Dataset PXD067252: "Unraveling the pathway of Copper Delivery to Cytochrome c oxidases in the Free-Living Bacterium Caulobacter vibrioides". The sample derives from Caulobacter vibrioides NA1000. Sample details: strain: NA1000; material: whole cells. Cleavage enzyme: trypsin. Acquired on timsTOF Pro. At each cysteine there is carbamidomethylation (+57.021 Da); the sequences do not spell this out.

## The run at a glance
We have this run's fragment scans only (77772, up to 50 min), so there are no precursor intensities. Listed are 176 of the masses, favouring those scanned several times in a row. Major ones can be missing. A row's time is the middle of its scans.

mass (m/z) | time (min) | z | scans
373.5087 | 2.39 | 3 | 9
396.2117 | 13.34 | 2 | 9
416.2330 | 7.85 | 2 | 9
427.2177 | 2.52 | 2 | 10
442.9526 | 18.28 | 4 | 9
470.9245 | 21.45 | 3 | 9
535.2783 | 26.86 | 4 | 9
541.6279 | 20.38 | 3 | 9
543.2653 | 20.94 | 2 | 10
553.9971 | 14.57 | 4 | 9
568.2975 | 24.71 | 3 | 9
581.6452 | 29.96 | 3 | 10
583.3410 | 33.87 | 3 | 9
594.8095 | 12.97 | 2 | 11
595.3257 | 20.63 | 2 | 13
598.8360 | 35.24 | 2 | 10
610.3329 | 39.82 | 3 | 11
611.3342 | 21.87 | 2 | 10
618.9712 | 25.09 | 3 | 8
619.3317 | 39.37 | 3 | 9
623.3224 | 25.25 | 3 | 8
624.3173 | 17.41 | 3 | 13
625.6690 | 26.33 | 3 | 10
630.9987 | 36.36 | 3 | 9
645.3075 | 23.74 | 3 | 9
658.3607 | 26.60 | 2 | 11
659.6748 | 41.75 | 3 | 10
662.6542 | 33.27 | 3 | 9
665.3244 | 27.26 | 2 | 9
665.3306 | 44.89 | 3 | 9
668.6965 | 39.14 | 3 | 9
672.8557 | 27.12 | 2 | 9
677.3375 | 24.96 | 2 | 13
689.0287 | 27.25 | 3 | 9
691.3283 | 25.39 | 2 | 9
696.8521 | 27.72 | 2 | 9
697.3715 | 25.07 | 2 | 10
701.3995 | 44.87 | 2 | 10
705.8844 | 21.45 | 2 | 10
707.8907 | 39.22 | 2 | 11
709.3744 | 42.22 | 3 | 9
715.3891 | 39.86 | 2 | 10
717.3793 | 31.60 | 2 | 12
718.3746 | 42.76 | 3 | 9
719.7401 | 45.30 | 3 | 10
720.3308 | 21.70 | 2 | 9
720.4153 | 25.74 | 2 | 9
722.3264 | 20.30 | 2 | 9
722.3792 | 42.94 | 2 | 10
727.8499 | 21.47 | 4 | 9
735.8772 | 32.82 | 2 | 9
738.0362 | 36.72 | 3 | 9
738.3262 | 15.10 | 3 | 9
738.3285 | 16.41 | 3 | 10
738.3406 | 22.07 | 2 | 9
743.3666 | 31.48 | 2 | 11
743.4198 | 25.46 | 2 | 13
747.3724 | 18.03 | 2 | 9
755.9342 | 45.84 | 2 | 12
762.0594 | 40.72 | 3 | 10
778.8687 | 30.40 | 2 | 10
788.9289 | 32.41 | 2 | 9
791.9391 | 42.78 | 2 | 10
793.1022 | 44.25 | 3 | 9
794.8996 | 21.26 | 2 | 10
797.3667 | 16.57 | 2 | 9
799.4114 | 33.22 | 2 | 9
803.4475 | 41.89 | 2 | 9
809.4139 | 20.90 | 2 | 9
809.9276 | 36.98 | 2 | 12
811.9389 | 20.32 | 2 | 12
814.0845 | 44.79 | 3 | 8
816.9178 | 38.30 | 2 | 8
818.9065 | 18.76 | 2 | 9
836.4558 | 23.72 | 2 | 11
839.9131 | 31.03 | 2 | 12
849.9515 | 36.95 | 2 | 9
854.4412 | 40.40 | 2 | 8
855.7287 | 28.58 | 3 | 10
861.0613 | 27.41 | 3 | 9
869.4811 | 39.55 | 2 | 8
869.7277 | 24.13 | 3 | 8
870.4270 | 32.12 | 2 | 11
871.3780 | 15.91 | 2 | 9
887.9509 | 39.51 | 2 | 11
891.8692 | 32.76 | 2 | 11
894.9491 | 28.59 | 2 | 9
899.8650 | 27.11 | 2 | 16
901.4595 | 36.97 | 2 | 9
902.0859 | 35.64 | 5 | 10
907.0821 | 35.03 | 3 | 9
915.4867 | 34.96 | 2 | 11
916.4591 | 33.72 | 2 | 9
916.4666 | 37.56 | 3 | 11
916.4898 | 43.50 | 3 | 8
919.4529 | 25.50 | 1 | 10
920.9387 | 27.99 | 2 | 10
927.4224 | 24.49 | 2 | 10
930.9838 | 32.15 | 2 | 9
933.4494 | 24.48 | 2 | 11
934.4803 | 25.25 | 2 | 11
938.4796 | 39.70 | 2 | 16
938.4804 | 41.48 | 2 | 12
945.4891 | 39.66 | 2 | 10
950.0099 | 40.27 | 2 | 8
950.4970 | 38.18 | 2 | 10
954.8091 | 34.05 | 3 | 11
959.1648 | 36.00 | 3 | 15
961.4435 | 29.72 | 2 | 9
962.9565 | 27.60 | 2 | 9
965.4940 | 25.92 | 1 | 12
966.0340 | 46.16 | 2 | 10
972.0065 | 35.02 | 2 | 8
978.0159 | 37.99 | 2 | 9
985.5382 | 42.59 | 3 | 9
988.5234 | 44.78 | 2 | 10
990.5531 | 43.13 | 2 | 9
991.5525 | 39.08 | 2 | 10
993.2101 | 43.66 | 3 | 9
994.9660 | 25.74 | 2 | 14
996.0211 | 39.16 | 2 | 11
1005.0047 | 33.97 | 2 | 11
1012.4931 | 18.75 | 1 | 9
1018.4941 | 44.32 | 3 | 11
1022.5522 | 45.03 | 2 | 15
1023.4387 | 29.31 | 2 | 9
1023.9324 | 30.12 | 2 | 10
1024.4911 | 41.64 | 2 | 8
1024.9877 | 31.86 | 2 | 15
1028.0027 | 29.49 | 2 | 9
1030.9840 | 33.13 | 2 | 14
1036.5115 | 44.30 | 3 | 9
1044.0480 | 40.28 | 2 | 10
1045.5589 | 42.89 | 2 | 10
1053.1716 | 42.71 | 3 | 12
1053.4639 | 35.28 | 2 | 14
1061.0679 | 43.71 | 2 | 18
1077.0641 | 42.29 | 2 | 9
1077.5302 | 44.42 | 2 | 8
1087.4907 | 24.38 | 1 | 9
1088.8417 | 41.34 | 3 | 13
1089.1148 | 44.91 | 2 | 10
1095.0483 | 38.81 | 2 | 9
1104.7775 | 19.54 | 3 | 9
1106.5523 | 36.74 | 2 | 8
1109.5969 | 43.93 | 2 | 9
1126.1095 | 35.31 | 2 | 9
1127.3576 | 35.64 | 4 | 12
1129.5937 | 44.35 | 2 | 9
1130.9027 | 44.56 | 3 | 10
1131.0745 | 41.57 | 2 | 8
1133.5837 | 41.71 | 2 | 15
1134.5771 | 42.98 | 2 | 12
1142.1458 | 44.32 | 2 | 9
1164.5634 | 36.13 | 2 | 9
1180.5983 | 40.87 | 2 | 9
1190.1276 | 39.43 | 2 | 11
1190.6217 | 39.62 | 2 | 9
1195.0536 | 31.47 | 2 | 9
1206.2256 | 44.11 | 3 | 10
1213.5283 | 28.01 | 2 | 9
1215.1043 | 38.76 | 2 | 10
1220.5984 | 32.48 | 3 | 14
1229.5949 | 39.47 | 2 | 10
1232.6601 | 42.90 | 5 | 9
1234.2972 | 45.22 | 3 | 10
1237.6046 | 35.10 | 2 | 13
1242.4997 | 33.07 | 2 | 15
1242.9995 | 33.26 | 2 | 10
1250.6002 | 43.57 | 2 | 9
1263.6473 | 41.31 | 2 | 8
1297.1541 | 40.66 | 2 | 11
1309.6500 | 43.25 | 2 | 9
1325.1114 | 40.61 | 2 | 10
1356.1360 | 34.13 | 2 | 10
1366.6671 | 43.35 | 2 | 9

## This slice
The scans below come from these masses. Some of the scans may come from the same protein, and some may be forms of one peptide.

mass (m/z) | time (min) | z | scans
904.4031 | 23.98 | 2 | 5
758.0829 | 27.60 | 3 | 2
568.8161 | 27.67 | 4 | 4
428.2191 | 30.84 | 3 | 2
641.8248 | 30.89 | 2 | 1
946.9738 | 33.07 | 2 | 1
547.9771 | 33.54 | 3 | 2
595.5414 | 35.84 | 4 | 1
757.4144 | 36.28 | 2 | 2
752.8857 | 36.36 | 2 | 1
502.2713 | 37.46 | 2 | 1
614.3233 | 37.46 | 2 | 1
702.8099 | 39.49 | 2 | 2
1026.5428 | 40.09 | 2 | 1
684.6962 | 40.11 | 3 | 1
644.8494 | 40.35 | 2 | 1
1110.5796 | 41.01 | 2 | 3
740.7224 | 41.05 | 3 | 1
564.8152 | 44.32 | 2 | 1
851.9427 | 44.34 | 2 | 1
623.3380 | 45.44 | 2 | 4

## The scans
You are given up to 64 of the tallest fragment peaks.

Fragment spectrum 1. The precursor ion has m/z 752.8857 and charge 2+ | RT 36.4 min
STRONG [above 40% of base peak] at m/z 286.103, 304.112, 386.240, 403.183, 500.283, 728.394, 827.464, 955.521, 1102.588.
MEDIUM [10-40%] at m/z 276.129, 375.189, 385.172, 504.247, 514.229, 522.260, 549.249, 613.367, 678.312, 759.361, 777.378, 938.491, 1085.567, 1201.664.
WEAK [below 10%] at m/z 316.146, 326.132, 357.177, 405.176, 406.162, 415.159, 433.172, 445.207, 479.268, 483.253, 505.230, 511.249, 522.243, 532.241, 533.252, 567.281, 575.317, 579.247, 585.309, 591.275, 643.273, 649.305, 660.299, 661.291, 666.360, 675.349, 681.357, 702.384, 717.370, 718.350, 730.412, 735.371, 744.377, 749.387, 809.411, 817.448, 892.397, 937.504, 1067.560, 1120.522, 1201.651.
Peptide matches:
#1 SSEVFQVDINPAAK (99%)
Fragment matches: {"y10": 1102.588, "y7": 728.394, "y8": 827.464, "y9": 955.521, "b4": 403.183, "y4": 386.240, "b3": 304.112, "b3-H2O": 286.103, "y5": 500.283, "a4": 375.189, "b6": 678.312, "y6": 613.367, "b7": 777.378, "y10-NH3": 1085.567, "b7-H2O": 759.361, "y9-NH3": 938.491, "b4-H2O": 385.172, "y11": 1201.664, "internal-EVFQ": 504.247, "y9-H2O": 937.504, "b5-H2O": 532.241, "a7": 749.387, "b6-H2O": 660.299, "b8": 892.397, "y5-NH3": 483.253, "precursor-NH3++": 744.377}

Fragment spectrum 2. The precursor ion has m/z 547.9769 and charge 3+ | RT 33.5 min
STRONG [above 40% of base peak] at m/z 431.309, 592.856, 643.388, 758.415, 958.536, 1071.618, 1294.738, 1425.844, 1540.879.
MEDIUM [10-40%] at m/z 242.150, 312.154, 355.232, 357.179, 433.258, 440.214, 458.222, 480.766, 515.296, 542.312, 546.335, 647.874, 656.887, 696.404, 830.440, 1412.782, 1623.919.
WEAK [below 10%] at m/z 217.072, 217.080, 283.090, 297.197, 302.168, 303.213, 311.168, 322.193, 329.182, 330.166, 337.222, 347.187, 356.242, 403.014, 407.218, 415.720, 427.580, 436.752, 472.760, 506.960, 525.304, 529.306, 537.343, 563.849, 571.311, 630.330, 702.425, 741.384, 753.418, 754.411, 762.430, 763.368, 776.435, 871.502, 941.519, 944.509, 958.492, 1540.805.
Peptide matches:
#1 TDLQLISIDPDKRK (99%)
Fragment matches: {"y5": 643.388, "y10++": 592.856, "y8": 958.536, "y9": 1071.618, "y12": 1425.844, "y3": 431.309, "y11-H2O": 1294.738, "y6": 758.415, "y13": 1540.879, "y11++": 656.887, "y11-H2O++": 647.874, "internal-LQL": 355.232, "internal-LQ": 242.150, "internal-DLQ": 357.179, "b4": 458.222, "y4": 546.335, "b3-H2O": 312.154, "b4-H2O": 440.214, "b3": 330.166, "b2": 217.080, "y5++": 322.193, "y7": 871.502, "b5": 571.311, "y8-NH3": 941.519, "y4-NH3": 529.306, "b7-H2O": 753.418, "y2": 303.213, "b7-NH3": 754.411, "y13-NH3++": 762.430, "a3": 302.168, "y6-NH3": 741.384}

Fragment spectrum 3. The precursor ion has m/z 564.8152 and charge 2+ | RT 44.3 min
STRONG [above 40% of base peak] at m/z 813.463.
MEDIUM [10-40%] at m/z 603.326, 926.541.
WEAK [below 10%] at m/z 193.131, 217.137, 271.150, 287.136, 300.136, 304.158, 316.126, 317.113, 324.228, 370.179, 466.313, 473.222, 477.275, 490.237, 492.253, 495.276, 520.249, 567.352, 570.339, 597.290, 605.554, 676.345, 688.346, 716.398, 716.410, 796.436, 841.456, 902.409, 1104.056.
Peptide matches:
#1 AMLPLLWER (99%)
Fragment matches: {"y6": 813.463, "y4": 603.326, "y7": 926.541, "y3": 490.237, "y5": 716.410, "internal-WE": 316.126, "internal-LPL": 324.228, "y6-NH3": 796.436, "y3-NH3": 473.222, "y2-NH3": 287.136, "y2": 304.158}

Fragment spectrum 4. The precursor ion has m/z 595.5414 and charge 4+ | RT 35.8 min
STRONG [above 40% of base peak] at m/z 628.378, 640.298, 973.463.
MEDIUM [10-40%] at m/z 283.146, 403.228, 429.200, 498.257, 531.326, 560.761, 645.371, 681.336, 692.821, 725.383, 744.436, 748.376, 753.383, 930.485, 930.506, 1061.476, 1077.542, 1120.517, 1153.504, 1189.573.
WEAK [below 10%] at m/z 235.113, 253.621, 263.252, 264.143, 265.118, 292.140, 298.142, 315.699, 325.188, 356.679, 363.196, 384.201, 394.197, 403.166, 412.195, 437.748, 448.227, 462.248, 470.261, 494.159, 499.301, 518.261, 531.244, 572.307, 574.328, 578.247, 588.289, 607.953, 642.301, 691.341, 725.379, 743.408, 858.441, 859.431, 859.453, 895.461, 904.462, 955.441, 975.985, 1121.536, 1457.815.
Peptide matches:
#1 HPGHPNLLETYFDDDPKVER (99%)
Fragment matches: {"y5": 628.378, "b6": 640.298, "y8": 973.463, "b4": 429.200, "y3": 403.228, "y9": 1120.517, "b7": 753.383, "y11++": 692.821, "b9++": 498.257, "y4": 531.326, "y6-H2O": 725.383, "y9++": 560.761, "y7": 858.441, "internal-PNL": 325.188, "b3": 292.140, "y6-H2O++": 363.196, "y19++": 1121.536, "internal-TY": 265.118, "y6": 743.408, "y16++": 975.985, "internal-HPNL": 462.248, "y10++": 642.301, "internal-NLLE": 470.261, "y8-H2O": 955.441, "a3": 264.143}

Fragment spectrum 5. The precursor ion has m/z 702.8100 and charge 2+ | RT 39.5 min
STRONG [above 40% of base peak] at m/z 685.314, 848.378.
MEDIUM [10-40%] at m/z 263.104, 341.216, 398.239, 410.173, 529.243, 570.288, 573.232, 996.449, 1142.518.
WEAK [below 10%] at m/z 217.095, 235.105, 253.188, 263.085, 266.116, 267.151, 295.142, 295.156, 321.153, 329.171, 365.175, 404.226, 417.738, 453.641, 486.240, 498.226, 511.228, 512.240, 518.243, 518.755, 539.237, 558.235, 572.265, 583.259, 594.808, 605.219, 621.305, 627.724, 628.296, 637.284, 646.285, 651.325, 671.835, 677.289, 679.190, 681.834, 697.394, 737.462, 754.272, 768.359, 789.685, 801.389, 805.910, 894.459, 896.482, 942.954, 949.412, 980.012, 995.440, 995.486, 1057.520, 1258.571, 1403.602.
Peptide matches:
#1 FDFFYDGDGPPK (99%)
Fragment matches: {"y8": 848.378, "y7": 685.314, "y10": 1142.518, "y4": 398.239, "y6": 570.288, "b3": 410.173, "b2": 263.104, "y3": 341.216, "internal-DFFY": 573.232, "y9": 995.440, "internal-FF": 295.142, "internal-FF-CO": 267.151, "a2": 235.105, "b4-H2O": 539.237, "y9++": 498.226}

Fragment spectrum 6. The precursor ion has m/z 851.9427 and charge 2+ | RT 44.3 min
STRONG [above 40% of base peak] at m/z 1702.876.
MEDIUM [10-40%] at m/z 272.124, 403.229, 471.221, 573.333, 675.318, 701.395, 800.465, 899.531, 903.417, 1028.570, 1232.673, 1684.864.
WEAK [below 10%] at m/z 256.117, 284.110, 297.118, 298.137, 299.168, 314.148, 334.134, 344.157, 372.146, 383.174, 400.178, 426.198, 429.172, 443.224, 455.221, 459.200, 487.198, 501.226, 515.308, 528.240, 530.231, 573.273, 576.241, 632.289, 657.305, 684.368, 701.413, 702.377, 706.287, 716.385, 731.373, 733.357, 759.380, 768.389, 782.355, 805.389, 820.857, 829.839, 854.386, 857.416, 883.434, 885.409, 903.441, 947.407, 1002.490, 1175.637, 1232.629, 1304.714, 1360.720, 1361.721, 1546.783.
Peptide matches:
#1 VGDAGAGFEVVQGILDR (99%)
Fragment matches: {"precursor": 1702.876, "y7": 800.465, "y5": 573.333, "y9": 1028.570, "b8": 675.318, "y6": 701.395, "y11": 1232.673, "y3": 403.229, "y8": 899.531, "b6": 471.221, "b3": 272.124, "b10": 903.417, "y13 isotope": 1361.721, "b7": 528.240, "y6-NH3": 684.368, "y13": 1360.720, "y10": 1175.637, "b5": 400.178, "a6": 443.224, "b10-H2O": 885.409, "b8-H2O": 657.305, "y15": 1546.783, "y14++": 716.385, "b11": 1002.490}

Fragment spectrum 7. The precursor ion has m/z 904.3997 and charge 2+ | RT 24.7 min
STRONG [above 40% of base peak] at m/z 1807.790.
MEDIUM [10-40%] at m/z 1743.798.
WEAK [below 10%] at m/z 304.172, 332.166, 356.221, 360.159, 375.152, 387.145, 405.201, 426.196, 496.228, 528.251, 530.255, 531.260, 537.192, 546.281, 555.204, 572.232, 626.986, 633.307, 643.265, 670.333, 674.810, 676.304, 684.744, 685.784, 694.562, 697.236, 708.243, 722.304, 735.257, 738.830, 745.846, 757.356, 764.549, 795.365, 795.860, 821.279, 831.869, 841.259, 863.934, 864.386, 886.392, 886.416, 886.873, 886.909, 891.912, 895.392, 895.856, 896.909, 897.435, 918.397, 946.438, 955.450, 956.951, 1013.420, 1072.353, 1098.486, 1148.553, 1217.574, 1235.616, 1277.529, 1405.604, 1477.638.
Peptide matches:
#1 AM[+15.9949]IAQFEDESAADHTR (90%)
Fragment matches: {"precursor": 1807.790, "b3": 332.166, "y6": 670.333, "y7": 757.356, "b5": 531.260, "y11": 1277.529, "y8": 886.392, "y14++": 795.365, "y12": 1405.604, "precursor-H2O++": 895.392, "a3": 304.172, "y13++": 738.830, "y4": 528.251}

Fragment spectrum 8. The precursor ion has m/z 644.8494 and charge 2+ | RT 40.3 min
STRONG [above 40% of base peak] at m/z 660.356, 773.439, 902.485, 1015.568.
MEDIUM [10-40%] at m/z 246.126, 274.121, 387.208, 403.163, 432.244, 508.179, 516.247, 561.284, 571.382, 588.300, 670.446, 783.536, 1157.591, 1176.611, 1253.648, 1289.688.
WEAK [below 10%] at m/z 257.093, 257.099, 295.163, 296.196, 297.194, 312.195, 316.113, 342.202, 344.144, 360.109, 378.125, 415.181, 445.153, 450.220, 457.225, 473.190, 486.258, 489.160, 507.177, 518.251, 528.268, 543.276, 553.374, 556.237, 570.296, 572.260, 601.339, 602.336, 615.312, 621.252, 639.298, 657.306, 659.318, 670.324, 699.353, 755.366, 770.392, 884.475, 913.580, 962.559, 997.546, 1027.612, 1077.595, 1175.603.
Peptide matches:
#1 LCLELVEDAVK (99%)
Fragment matches: {"y9": 1015.568, "y8": 902.485, "y6": 660.356, "y7": 773.439, "b2": 274.121, "y5": 561.284, "internal-CLE": 403.163, "b4": 516.247, "a2": 246.126, "y10++": 588.300, "y4": 432.244, "y10-H2O": 1157.591, "b3": 387.208, "internal-VEDA": 415.181, "y5-H2O": 543.276, "internal-LVED": 457.225, "y8-H2O": 884.475, "internal-VED": 344.144, "internal-EDA": 316.113, "y9-H2O": 997.546, "y10": 1175.603, "internal-ELV": 342.202}

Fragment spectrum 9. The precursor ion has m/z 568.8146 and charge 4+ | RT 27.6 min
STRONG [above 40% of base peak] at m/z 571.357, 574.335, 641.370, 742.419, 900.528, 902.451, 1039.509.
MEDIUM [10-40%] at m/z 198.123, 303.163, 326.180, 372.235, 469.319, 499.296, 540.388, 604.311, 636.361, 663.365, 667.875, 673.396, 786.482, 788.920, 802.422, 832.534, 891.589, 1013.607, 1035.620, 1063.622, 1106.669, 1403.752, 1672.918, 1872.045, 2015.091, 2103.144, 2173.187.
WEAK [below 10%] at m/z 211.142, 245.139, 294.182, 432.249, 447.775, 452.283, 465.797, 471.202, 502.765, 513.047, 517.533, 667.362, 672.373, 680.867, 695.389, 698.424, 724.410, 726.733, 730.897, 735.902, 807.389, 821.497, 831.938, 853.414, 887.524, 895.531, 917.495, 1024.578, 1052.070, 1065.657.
Peptide matches:
#1 VASGSVVLRPVPAHCTAAGVPAR (90%)
Fragment matches: {"y9": 902.451, "y10": 1039.509, "y8": 742.419, "y7": 641.370, "y5": 499.296, "y16": 1672.918, "y22": 2173.187, "y12++": 604.311, "y20": 2015.091, "y3-NH3": 326.180, "b11": 1065.657, "internal-PVP": 294.182, "y20+++": 672.373, "y8-H2O": 724.410}

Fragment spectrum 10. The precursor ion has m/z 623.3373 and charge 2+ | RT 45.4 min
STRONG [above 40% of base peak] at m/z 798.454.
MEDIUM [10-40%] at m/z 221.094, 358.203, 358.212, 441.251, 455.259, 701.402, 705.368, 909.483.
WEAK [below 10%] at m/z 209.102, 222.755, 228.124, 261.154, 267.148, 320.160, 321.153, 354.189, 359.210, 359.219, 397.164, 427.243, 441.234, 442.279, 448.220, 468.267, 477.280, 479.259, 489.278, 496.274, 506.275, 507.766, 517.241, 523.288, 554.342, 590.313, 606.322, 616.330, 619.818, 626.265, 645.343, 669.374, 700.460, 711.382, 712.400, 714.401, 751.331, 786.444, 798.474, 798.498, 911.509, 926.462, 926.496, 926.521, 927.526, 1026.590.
Peptide matches:
#1 GYVQPFLFFK (99%)
Fragment matches: {"y6": 798.454, "y5": 701.402, "b2": 221.094, "y7-NH3": 909.483, "internal-PFL": 358.212, "y3": 441.251, "y7": 926.521, "b3": 320.160, "y4": 554.342, "b4": 448.220}

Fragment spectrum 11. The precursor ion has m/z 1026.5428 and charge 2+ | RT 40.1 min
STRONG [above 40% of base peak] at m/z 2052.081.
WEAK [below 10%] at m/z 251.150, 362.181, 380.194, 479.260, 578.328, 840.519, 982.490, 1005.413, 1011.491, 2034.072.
Peptide matches:
#1 HLEVVTSDTETPVWVALR (90%)
Fragment matches: {"precursor": 2052.081, "b4": 479.260, "b5": 578.328, "b3": 380.194, "b2": 251.150, "b3-H2O": 362.181, "y7": 840.519, "b9": 982.490}

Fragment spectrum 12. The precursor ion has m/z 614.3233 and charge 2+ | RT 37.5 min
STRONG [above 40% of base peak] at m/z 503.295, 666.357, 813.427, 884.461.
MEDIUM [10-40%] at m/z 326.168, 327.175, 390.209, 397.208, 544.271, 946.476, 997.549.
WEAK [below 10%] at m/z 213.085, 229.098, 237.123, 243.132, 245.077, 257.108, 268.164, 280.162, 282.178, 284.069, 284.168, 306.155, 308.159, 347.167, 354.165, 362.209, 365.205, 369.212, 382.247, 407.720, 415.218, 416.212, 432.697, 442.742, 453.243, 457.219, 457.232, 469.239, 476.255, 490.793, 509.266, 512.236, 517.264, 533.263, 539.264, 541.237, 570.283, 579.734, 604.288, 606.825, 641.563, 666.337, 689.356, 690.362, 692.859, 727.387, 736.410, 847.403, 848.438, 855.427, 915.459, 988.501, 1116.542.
Peptide matches:
#1 ETLAFYLQSR (99%)
Fragment matches: {"y5": 666.357, "y6": 813.427, "y7": 884.461, "y4": 503.295, "b3-H2O": 326.168, "b4-H2O": 397.208, "y8": 997.549, "y3": 390.209, "b4": 415.218, "b2-H2O": 213.085}

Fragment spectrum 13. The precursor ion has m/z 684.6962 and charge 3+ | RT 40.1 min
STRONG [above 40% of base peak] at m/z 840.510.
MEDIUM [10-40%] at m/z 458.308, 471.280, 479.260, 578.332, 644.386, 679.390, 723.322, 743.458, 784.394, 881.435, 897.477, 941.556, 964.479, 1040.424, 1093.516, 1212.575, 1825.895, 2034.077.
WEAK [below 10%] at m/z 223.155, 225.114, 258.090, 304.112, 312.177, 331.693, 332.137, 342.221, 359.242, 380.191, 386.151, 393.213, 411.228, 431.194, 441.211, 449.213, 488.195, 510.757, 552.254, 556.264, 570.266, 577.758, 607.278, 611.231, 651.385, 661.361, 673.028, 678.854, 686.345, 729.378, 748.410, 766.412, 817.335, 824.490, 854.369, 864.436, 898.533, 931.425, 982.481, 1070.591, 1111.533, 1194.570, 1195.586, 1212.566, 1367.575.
The same neutral mass as scan 11, at another charge and at about the same time. Shared peaks include that scan's b3, b4, b5, b9 and y7.
Peptide matches:
#1 HLEVVTSDTETPVWVALR (99%)
Fragment matches: {"y7": 840.510, "y5": 644.386, "b8": 881.435, "b5": 578.332, "b9-H2O": 964.479, "b4": 479.260, "y8": 941.556, "y4": 458.308, "b6": 679.390, "b10-H2O": 1093.516, "b11": 1212.575, "y6": 743.458, "y8++": 471.280, "b9": 982.481, "b7": 766.412, "internal-TSD": 304.112, "y3": 359.242, "b10++": 556.264, "b6-H2O": 661.361, "b10": 1111.533, "y13-NH3++": 729.378, "b7-H2O": 748.410, "b3": 380.191, "y12-NH3++": 678.854, "y9": 1070.591, "b11-H2O": 1194.570, "a2": 223.155, "a6": 651.385}
Likely co-fragmented peptide: SHPCQIMADILTIEEHR (3+, m/z 684.00): y2 312.177, y4 570.266, b6 723.322, y6 784.394, b7 854.369, y7 897.477, b9 1040.424, y15 1825.895

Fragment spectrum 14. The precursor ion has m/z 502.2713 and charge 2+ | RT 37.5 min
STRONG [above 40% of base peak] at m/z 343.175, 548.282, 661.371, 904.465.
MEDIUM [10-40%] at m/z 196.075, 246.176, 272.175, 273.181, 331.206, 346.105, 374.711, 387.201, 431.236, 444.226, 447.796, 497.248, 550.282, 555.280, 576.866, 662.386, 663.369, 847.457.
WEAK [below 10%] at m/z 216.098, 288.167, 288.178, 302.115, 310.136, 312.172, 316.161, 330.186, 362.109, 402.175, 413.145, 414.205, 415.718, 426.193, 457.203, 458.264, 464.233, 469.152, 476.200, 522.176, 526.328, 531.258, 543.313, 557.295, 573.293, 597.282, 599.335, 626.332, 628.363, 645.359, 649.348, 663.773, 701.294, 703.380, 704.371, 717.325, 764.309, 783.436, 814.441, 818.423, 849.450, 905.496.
Peptide matches: no reliable match

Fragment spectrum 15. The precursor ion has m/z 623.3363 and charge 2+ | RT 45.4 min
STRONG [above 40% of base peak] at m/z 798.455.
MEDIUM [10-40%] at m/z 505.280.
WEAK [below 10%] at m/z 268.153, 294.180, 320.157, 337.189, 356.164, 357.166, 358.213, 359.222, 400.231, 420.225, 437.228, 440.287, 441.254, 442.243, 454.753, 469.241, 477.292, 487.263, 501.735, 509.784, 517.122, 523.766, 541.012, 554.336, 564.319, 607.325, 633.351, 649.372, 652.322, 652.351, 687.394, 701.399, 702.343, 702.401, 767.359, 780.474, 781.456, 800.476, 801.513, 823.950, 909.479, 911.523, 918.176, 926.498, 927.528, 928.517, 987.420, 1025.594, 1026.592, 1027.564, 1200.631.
Same precursor as scan 10 and at about the same time. Recurring here: that scan's b3, y3, y4, y5 and y6.
Peptide matches:
#1 GYVQPFLFFK (99%)
Fragment matches: {"y6": 798.455, "internal-PFLF": 505.280, "y2": 294.180, "internal-PFLFF": 652.351, "y7": 926.498, "internal-PFL": 358.213, "y8 isotope": 1026.592, "y4": 554.336, "y8": 1025.594, "b3": 320.157, "y7-NH3": 909.479, "y3": 441.254, "y5": 701.399}

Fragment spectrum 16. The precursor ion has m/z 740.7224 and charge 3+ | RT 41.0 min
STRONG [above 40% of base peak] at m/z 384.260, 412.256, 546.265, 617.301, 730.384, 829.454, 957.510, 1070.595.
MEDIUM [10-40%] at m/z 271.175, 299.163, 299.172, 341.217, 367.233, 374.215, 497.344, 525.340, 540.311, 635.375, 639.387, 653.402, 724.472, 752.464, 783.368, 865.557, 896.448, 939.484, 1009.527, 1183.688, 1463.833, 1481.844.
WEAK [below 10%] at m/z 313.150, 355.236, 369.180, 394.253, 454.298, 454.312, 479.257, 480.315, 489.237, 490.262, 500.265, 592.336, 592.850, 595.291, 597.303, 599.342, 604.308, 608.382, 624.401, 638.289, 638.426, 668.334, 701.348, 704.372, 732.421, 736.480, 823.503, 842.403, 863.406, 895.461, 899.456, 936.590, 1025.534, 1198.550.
Peptide matches:
#1 EAVSLVSNPNTVIIDASTAYR (90%)
Fragment matches: {"y7": 783.368, "y9": 1009.527, "y8": 896.448, "y5": 597.303, "b6": 599.342, "y6": 668.334, "b4-H2O": 369.180, "b5": 500.265}
Likely co-fragmented peptide: AGGILIQVIAGDQAR (2+, m/z 741.43): b4 299.172, y3 374.215, b5 412.256, b6 525.340, y5 546.265, y6 617.301, b7 653.402, y7 730.384, b8 752.464, y8 829.454, b9 865.557, b10 936.590, y9 957.510, y10 1070.595, y11 1183.688

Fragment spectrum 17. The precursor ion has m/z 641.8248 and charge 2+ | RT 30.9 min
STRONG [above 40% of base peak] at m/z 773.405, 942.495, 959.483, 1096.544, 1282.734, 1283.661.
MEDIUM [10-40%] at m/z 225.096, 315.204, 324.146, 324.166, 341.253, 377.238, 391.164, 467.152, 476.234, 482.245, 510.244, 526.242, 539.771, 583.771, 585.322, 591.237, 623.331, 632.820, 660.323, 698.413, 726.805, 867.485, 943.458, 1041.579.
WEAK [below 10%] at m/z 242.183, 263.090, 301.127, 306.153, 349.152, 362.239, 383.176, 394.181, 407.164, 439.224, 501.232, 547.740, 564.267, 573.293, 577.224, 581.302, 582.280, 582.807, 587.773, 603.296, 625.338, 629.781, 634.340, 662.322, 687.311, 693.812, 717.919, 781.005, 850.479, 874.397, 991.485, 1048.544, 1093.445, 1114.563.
Peptide matches:
#1 VSHWLWNQGR (90%)
Fragment matches: {"y8": 1096.544, "y6": 773.405, "y7": 959.483, "y5": 660.323, "b3": 324.166, "b5": 623.331, "precursor-H2O++": 632.820, "b4": 510.244, "y9-NH3++": 583.771, "b3-H2O": 306.153}

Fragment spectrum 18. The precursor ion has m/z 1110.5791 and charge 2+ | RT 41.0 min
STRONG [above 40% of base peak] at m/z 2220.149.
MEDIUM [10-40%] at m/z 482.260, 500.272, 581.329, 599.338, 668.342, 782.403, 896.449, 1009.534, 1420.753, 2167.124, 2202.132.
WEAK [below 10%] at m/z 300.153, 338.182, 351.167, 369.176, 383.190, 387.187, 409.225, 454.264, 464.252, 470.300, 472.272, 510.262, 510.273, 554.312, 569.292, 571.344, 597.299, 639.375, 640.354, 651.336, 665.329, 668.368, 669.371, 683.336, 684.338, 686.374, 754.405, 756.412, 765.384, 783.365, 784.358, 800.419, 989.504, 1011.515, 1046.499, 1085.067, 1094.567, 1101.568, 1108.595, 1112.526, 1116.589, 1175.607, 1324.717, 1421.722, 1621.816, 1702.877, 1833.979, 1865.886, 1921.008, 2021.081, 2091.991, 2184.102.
Same neutral mass as scan 16, in a different charge state and at about the same time. Shared peaks include scan 16's b5, b6, y5, y6, y7, y8 and y9.
Peptide matches:
#1 EAVSLVSNPNTVIIDASTAYR (99%)
Fragment matches: {"precursor": 2220.149, "b6": 599.338, "b5": 500.272, "y8": 896.449, "b8-H2O": 782.403, "b5-H2O": 482.260, "y13": 1420.753, "y9": 1009.534, "y6": 668.342, "b6-H2O": 581.329, "b8": 800.419, "b7": 686.374, "y5": 597.299, "precursor-H2O++": 1101.568, "y3": 409.225, "y7": 783.365, "y2": 338.182, "y18": 1921.008, "a6": 571.344, "y17": 1833.979, "b4-H2O": 369.176, "b11-H2O": 1094.567, "y15": 1621.816, "b4": 387.187, "b7-H2O": 668.368, "y4": 510.262, "y16-H2O": 1702.877, "y10": 1108.595, "b13": 1324.717, "b3": 300.153, "b10": 1011.515}

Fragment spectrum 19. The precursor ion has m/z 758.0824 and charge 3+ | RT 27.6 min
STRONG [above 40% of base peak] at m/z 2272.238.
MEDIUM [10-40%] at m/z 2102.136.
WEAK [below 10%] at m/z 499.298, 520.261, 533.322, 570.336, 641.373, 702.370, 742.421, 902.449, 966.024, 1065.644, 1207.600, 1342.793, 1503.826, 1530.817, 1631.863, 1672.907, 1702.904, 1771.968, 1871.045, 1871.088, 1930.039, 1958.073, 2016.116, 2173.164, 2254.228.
The same neutral mass as scan 9, at another charge and at about the same time. Recurring here: that scan's b11, y5, y7, y8, y9, y16 and y22.
Peptide matches:
#1 VASGSVVLRPVPAHCTAAGVPAR (99%)
Fragment matches: {"precursor": 2272.238, "y21": 2102.136, "y22": 2173.164, "y12": 1207.600, "y17": 1771.968, "y8": 742.421, "y9": 902.449, "y10++": 520.261, "y5": 499.298, "y6": 570.336, "y16": 1672.907, "y7": 641.373, "y19": 1958.073, "y18": 1871.045, "b20": 1930.039, "b17": 1702.904, "b16": 1631.863, "b11": 1065.644, "b11++": 533.322, "b15": 1530.817, "y14++": 702.370}

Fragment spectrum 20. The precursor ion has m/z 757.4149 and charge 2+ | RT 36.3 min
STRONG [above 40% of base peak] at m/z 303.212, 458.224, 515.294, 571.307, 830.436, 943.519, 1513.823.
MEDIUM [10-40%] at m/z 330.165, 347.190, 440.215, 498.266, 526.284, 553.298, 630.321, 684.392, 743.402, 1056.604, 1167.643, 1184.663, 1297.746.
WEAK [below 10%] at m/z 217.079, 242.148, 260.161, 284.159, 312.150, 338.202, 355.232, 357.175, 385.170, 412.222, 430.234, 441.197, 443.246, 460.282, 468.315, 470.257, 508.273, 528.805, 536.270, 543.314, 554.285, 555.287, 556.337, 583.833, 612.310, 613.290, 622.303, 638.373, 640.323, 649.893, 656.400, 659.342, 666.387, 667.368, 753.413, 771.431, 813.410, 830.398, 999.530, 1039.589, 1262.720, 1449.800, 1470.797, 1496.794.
Relative to scan 2, this peptide measures about 128.09 Da lighter. The peaks in common include scan 2's b2, b3, b4 and b5. Shifted by that mass: that scan's y3 to 303.212 (y2 here), y5 to 515.294 (y4 here), y6 to 630.321 (y5 here), y7 to 743.402 (y6 here), y8 to 830.436 (y7 here).
Peptide matches:
#1 TDLQLISIDPDKR (99%)
Fragment matches: {"y7": 830.436, "precursor": 1513.823, "y4": 515.294, "y8": 943.519, "b5": 571.307, "b4": 458.224, "y2": 303.212, "y9": 1056.604, "y10": 1184.663, "y5": 630.321, "y6": 743.402, "b3": 330.165, "y10-NH3": 1167.643, "b6": 684.392, "y4-NH3": 498.266, "y11": 1297.746, "b5-H2O": 553.298, "b4-H2O": 440.215, "internal-DLQ": 357.175, "b7-H2O": 753.413, "internal-DLQL": 470.257, "y9++": 528.805, "internal-LQ": 242.148, "b4-NH3": 441.197, "a5": 543.314, "b2": 217.079, "b5-NH3": 554.285, "y10-H2O++": 583.833, "internal-LQL": 355.232, "a6": 656.400, "internal-LQLI": 468.315, "b6-H2O": 666.387, "y7-NH3": 813.410, "b9": 999.530, "b6-NH3": 667.368, "b7": 771.431, "y5-H2O": 612.310, "y5-NH3": 613.290}

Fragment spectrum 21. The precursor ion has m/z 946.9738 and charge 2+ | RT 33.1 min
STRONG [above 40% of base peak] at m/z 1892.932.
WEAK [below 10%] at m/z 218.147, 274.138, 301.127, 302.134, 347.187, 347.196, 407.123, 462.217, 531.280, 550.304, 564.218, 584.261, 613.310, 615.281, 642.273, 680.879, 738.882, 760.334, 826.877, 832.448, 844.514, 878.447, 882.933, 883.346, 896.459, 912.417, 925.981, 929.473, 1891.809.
Peptide matches:
#1 HYKGEAFVEVASLDEAK (90%)
Fragment matches: {"precursor": 1892.932, "b2": 301.127, "y16++": 878.447, "y4": 462.217, "y2": 218.147, "y8": 832.448, "y3": 347.196, "b5": 615.281}

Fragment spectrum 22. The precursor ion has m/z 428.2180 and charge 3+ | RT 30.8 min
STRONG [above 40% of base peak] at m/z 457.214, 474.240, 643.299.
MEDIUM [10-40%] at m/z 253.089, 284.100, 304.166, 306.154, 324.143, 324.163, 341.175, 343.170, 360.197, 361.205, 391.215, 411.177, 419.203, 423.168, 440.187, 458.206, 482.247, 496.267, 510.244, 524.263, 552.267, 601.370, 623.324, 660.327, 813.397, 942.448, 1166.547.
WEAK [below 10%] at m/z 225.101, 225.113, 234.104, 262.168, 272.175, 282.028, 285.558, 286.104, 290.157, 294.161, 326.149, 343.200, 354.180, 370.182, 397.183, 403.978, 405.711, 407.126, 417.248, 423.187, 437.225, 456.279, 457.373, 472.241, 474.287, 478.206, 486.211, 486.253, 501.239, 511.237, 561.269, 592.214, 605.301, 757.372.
The same neutral mass as scan 17, at another charge and at about the same time. Shared peaks include scan 17's b3, b4, b5 and y5.
Peptide matches:
#1 VSHWLWNQGR (99%)
Fragment matches: {"y4": 474.240, "y5-NH3": 643.299, "y4-NH3": 457.214, "internal-SHW": 411.177, "b3": 324.163, "y9-NH3": 1166.547, "y5": 660.327, "b5": 623.324, "y7-NH3": 942.448, "internal-HW": 324.143, "b3-H2O": 306.154, "a4": 482.247, "y3": 360.197, "b4": 510.244, "y3-NH3": 343.170, "internal-WNQG": 486.211, "internal-HWL": 437.225}

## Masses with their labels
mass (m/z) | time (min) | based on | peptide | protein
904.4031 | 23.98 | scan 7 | AM[+15.9949]IAQFEDESAADHTR | argC
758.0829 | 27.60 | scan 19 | VASGSVVLRPVPAHCTAAGVPAR | Serine acetyltransferase (A0A0H3CBB9)
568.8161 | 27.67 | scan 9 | VASGSVVLRPVPAHCTAAGVPAR | Serine acetyltransferase (A0A0H3CBB9)
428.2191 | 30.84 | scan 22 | VSHWLWNQGR | Serine acetyltransferase (A0A0H3CBB9)
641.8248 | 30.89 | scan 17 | VSHWLWNQGR | Serine acetyltransferase (A0A0H3CBB9)
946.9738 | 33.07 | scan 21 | HYKGEAFVEVASLDEAK | argC
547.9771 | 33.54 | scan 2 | TDLQLISIDPDKRK | argC
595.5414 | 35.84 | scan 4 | HPGHPNLLETYFDDDPKVER | Glutathionylspermidine synthase family (A0A0H3CAN6)
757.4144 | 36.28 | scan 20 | TDLQLISIDPDKR | argC
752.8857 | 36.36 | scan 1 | SSEVFQVDINPAAK | Serine acetyltransferase (A0A0H3CBB9)
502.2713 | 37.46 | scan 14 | unknown | -
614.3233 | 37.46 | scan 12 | ETLAFYLQSR | Serine acetyltransferase (A0A0H3CBB9)
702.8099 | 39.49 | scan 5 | FDFFYDGDGPPK | Glutathionylspermidine synthase family (A0A0H3CAN6)
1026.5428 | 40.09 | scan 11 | HLEVVTSDTETPVWVALR | Serine acetyltransferase (A0A0H3CBB9)
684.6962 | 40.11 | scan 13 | HLEVVTSDTETPVWVALR | Serine acetyltransferase (A0A0H3CBB9)
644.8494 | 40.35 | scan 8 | LCLELVEDAVK | Glutathionylspermidine synthase family (A0A0H3CAN6)
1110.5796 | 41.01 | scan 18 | EAVSLVSNPNTVIIDASTAYR | argC
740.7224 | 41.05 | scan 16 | EAVSLVSNPNTVIIDASTAYR | argC
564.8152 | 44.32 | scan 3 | AMLPLLWER | Glutathionylspermidine synthase family (A0A0H3CAN6)
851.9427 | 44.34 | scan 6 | VGDAGAGFEVVQGILDR | Acyl-CoA dehydrogenase, short-chain specific (A0A0H3CA38)
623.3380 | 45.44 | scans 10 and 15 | GYVQPFLFFK | Serine acetyltransferase (A0A0H3CBB9)

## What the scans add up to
- Scans 1, 9, 10, 11, 12, 13, 15, 17, 19 and 22: 6 peptides of Serine acetyltransferase (CCNA_02734, A0A0H3CBB9). These scans cover residues 15-32, 115-124, 134-167 and 238-260 of its 290 residues.
- Scans 2, 7, 16, 18, 20 and 21: 5 peptides of N-acetyl-gamma-glutamyl-phosphate reductase (argC, B8H555). These scans cover residues 28-41, 67-87, 156-171 and 239-255 of its 317 residues.
- Scans 3, 4, 5 and 8: 4 peptides of Glutathionylspermidine synthase family (CCNA_02446, A0A0H3CAN6). These scans cover residues 59-69, 102-113 and 267-295 of its 387 residues.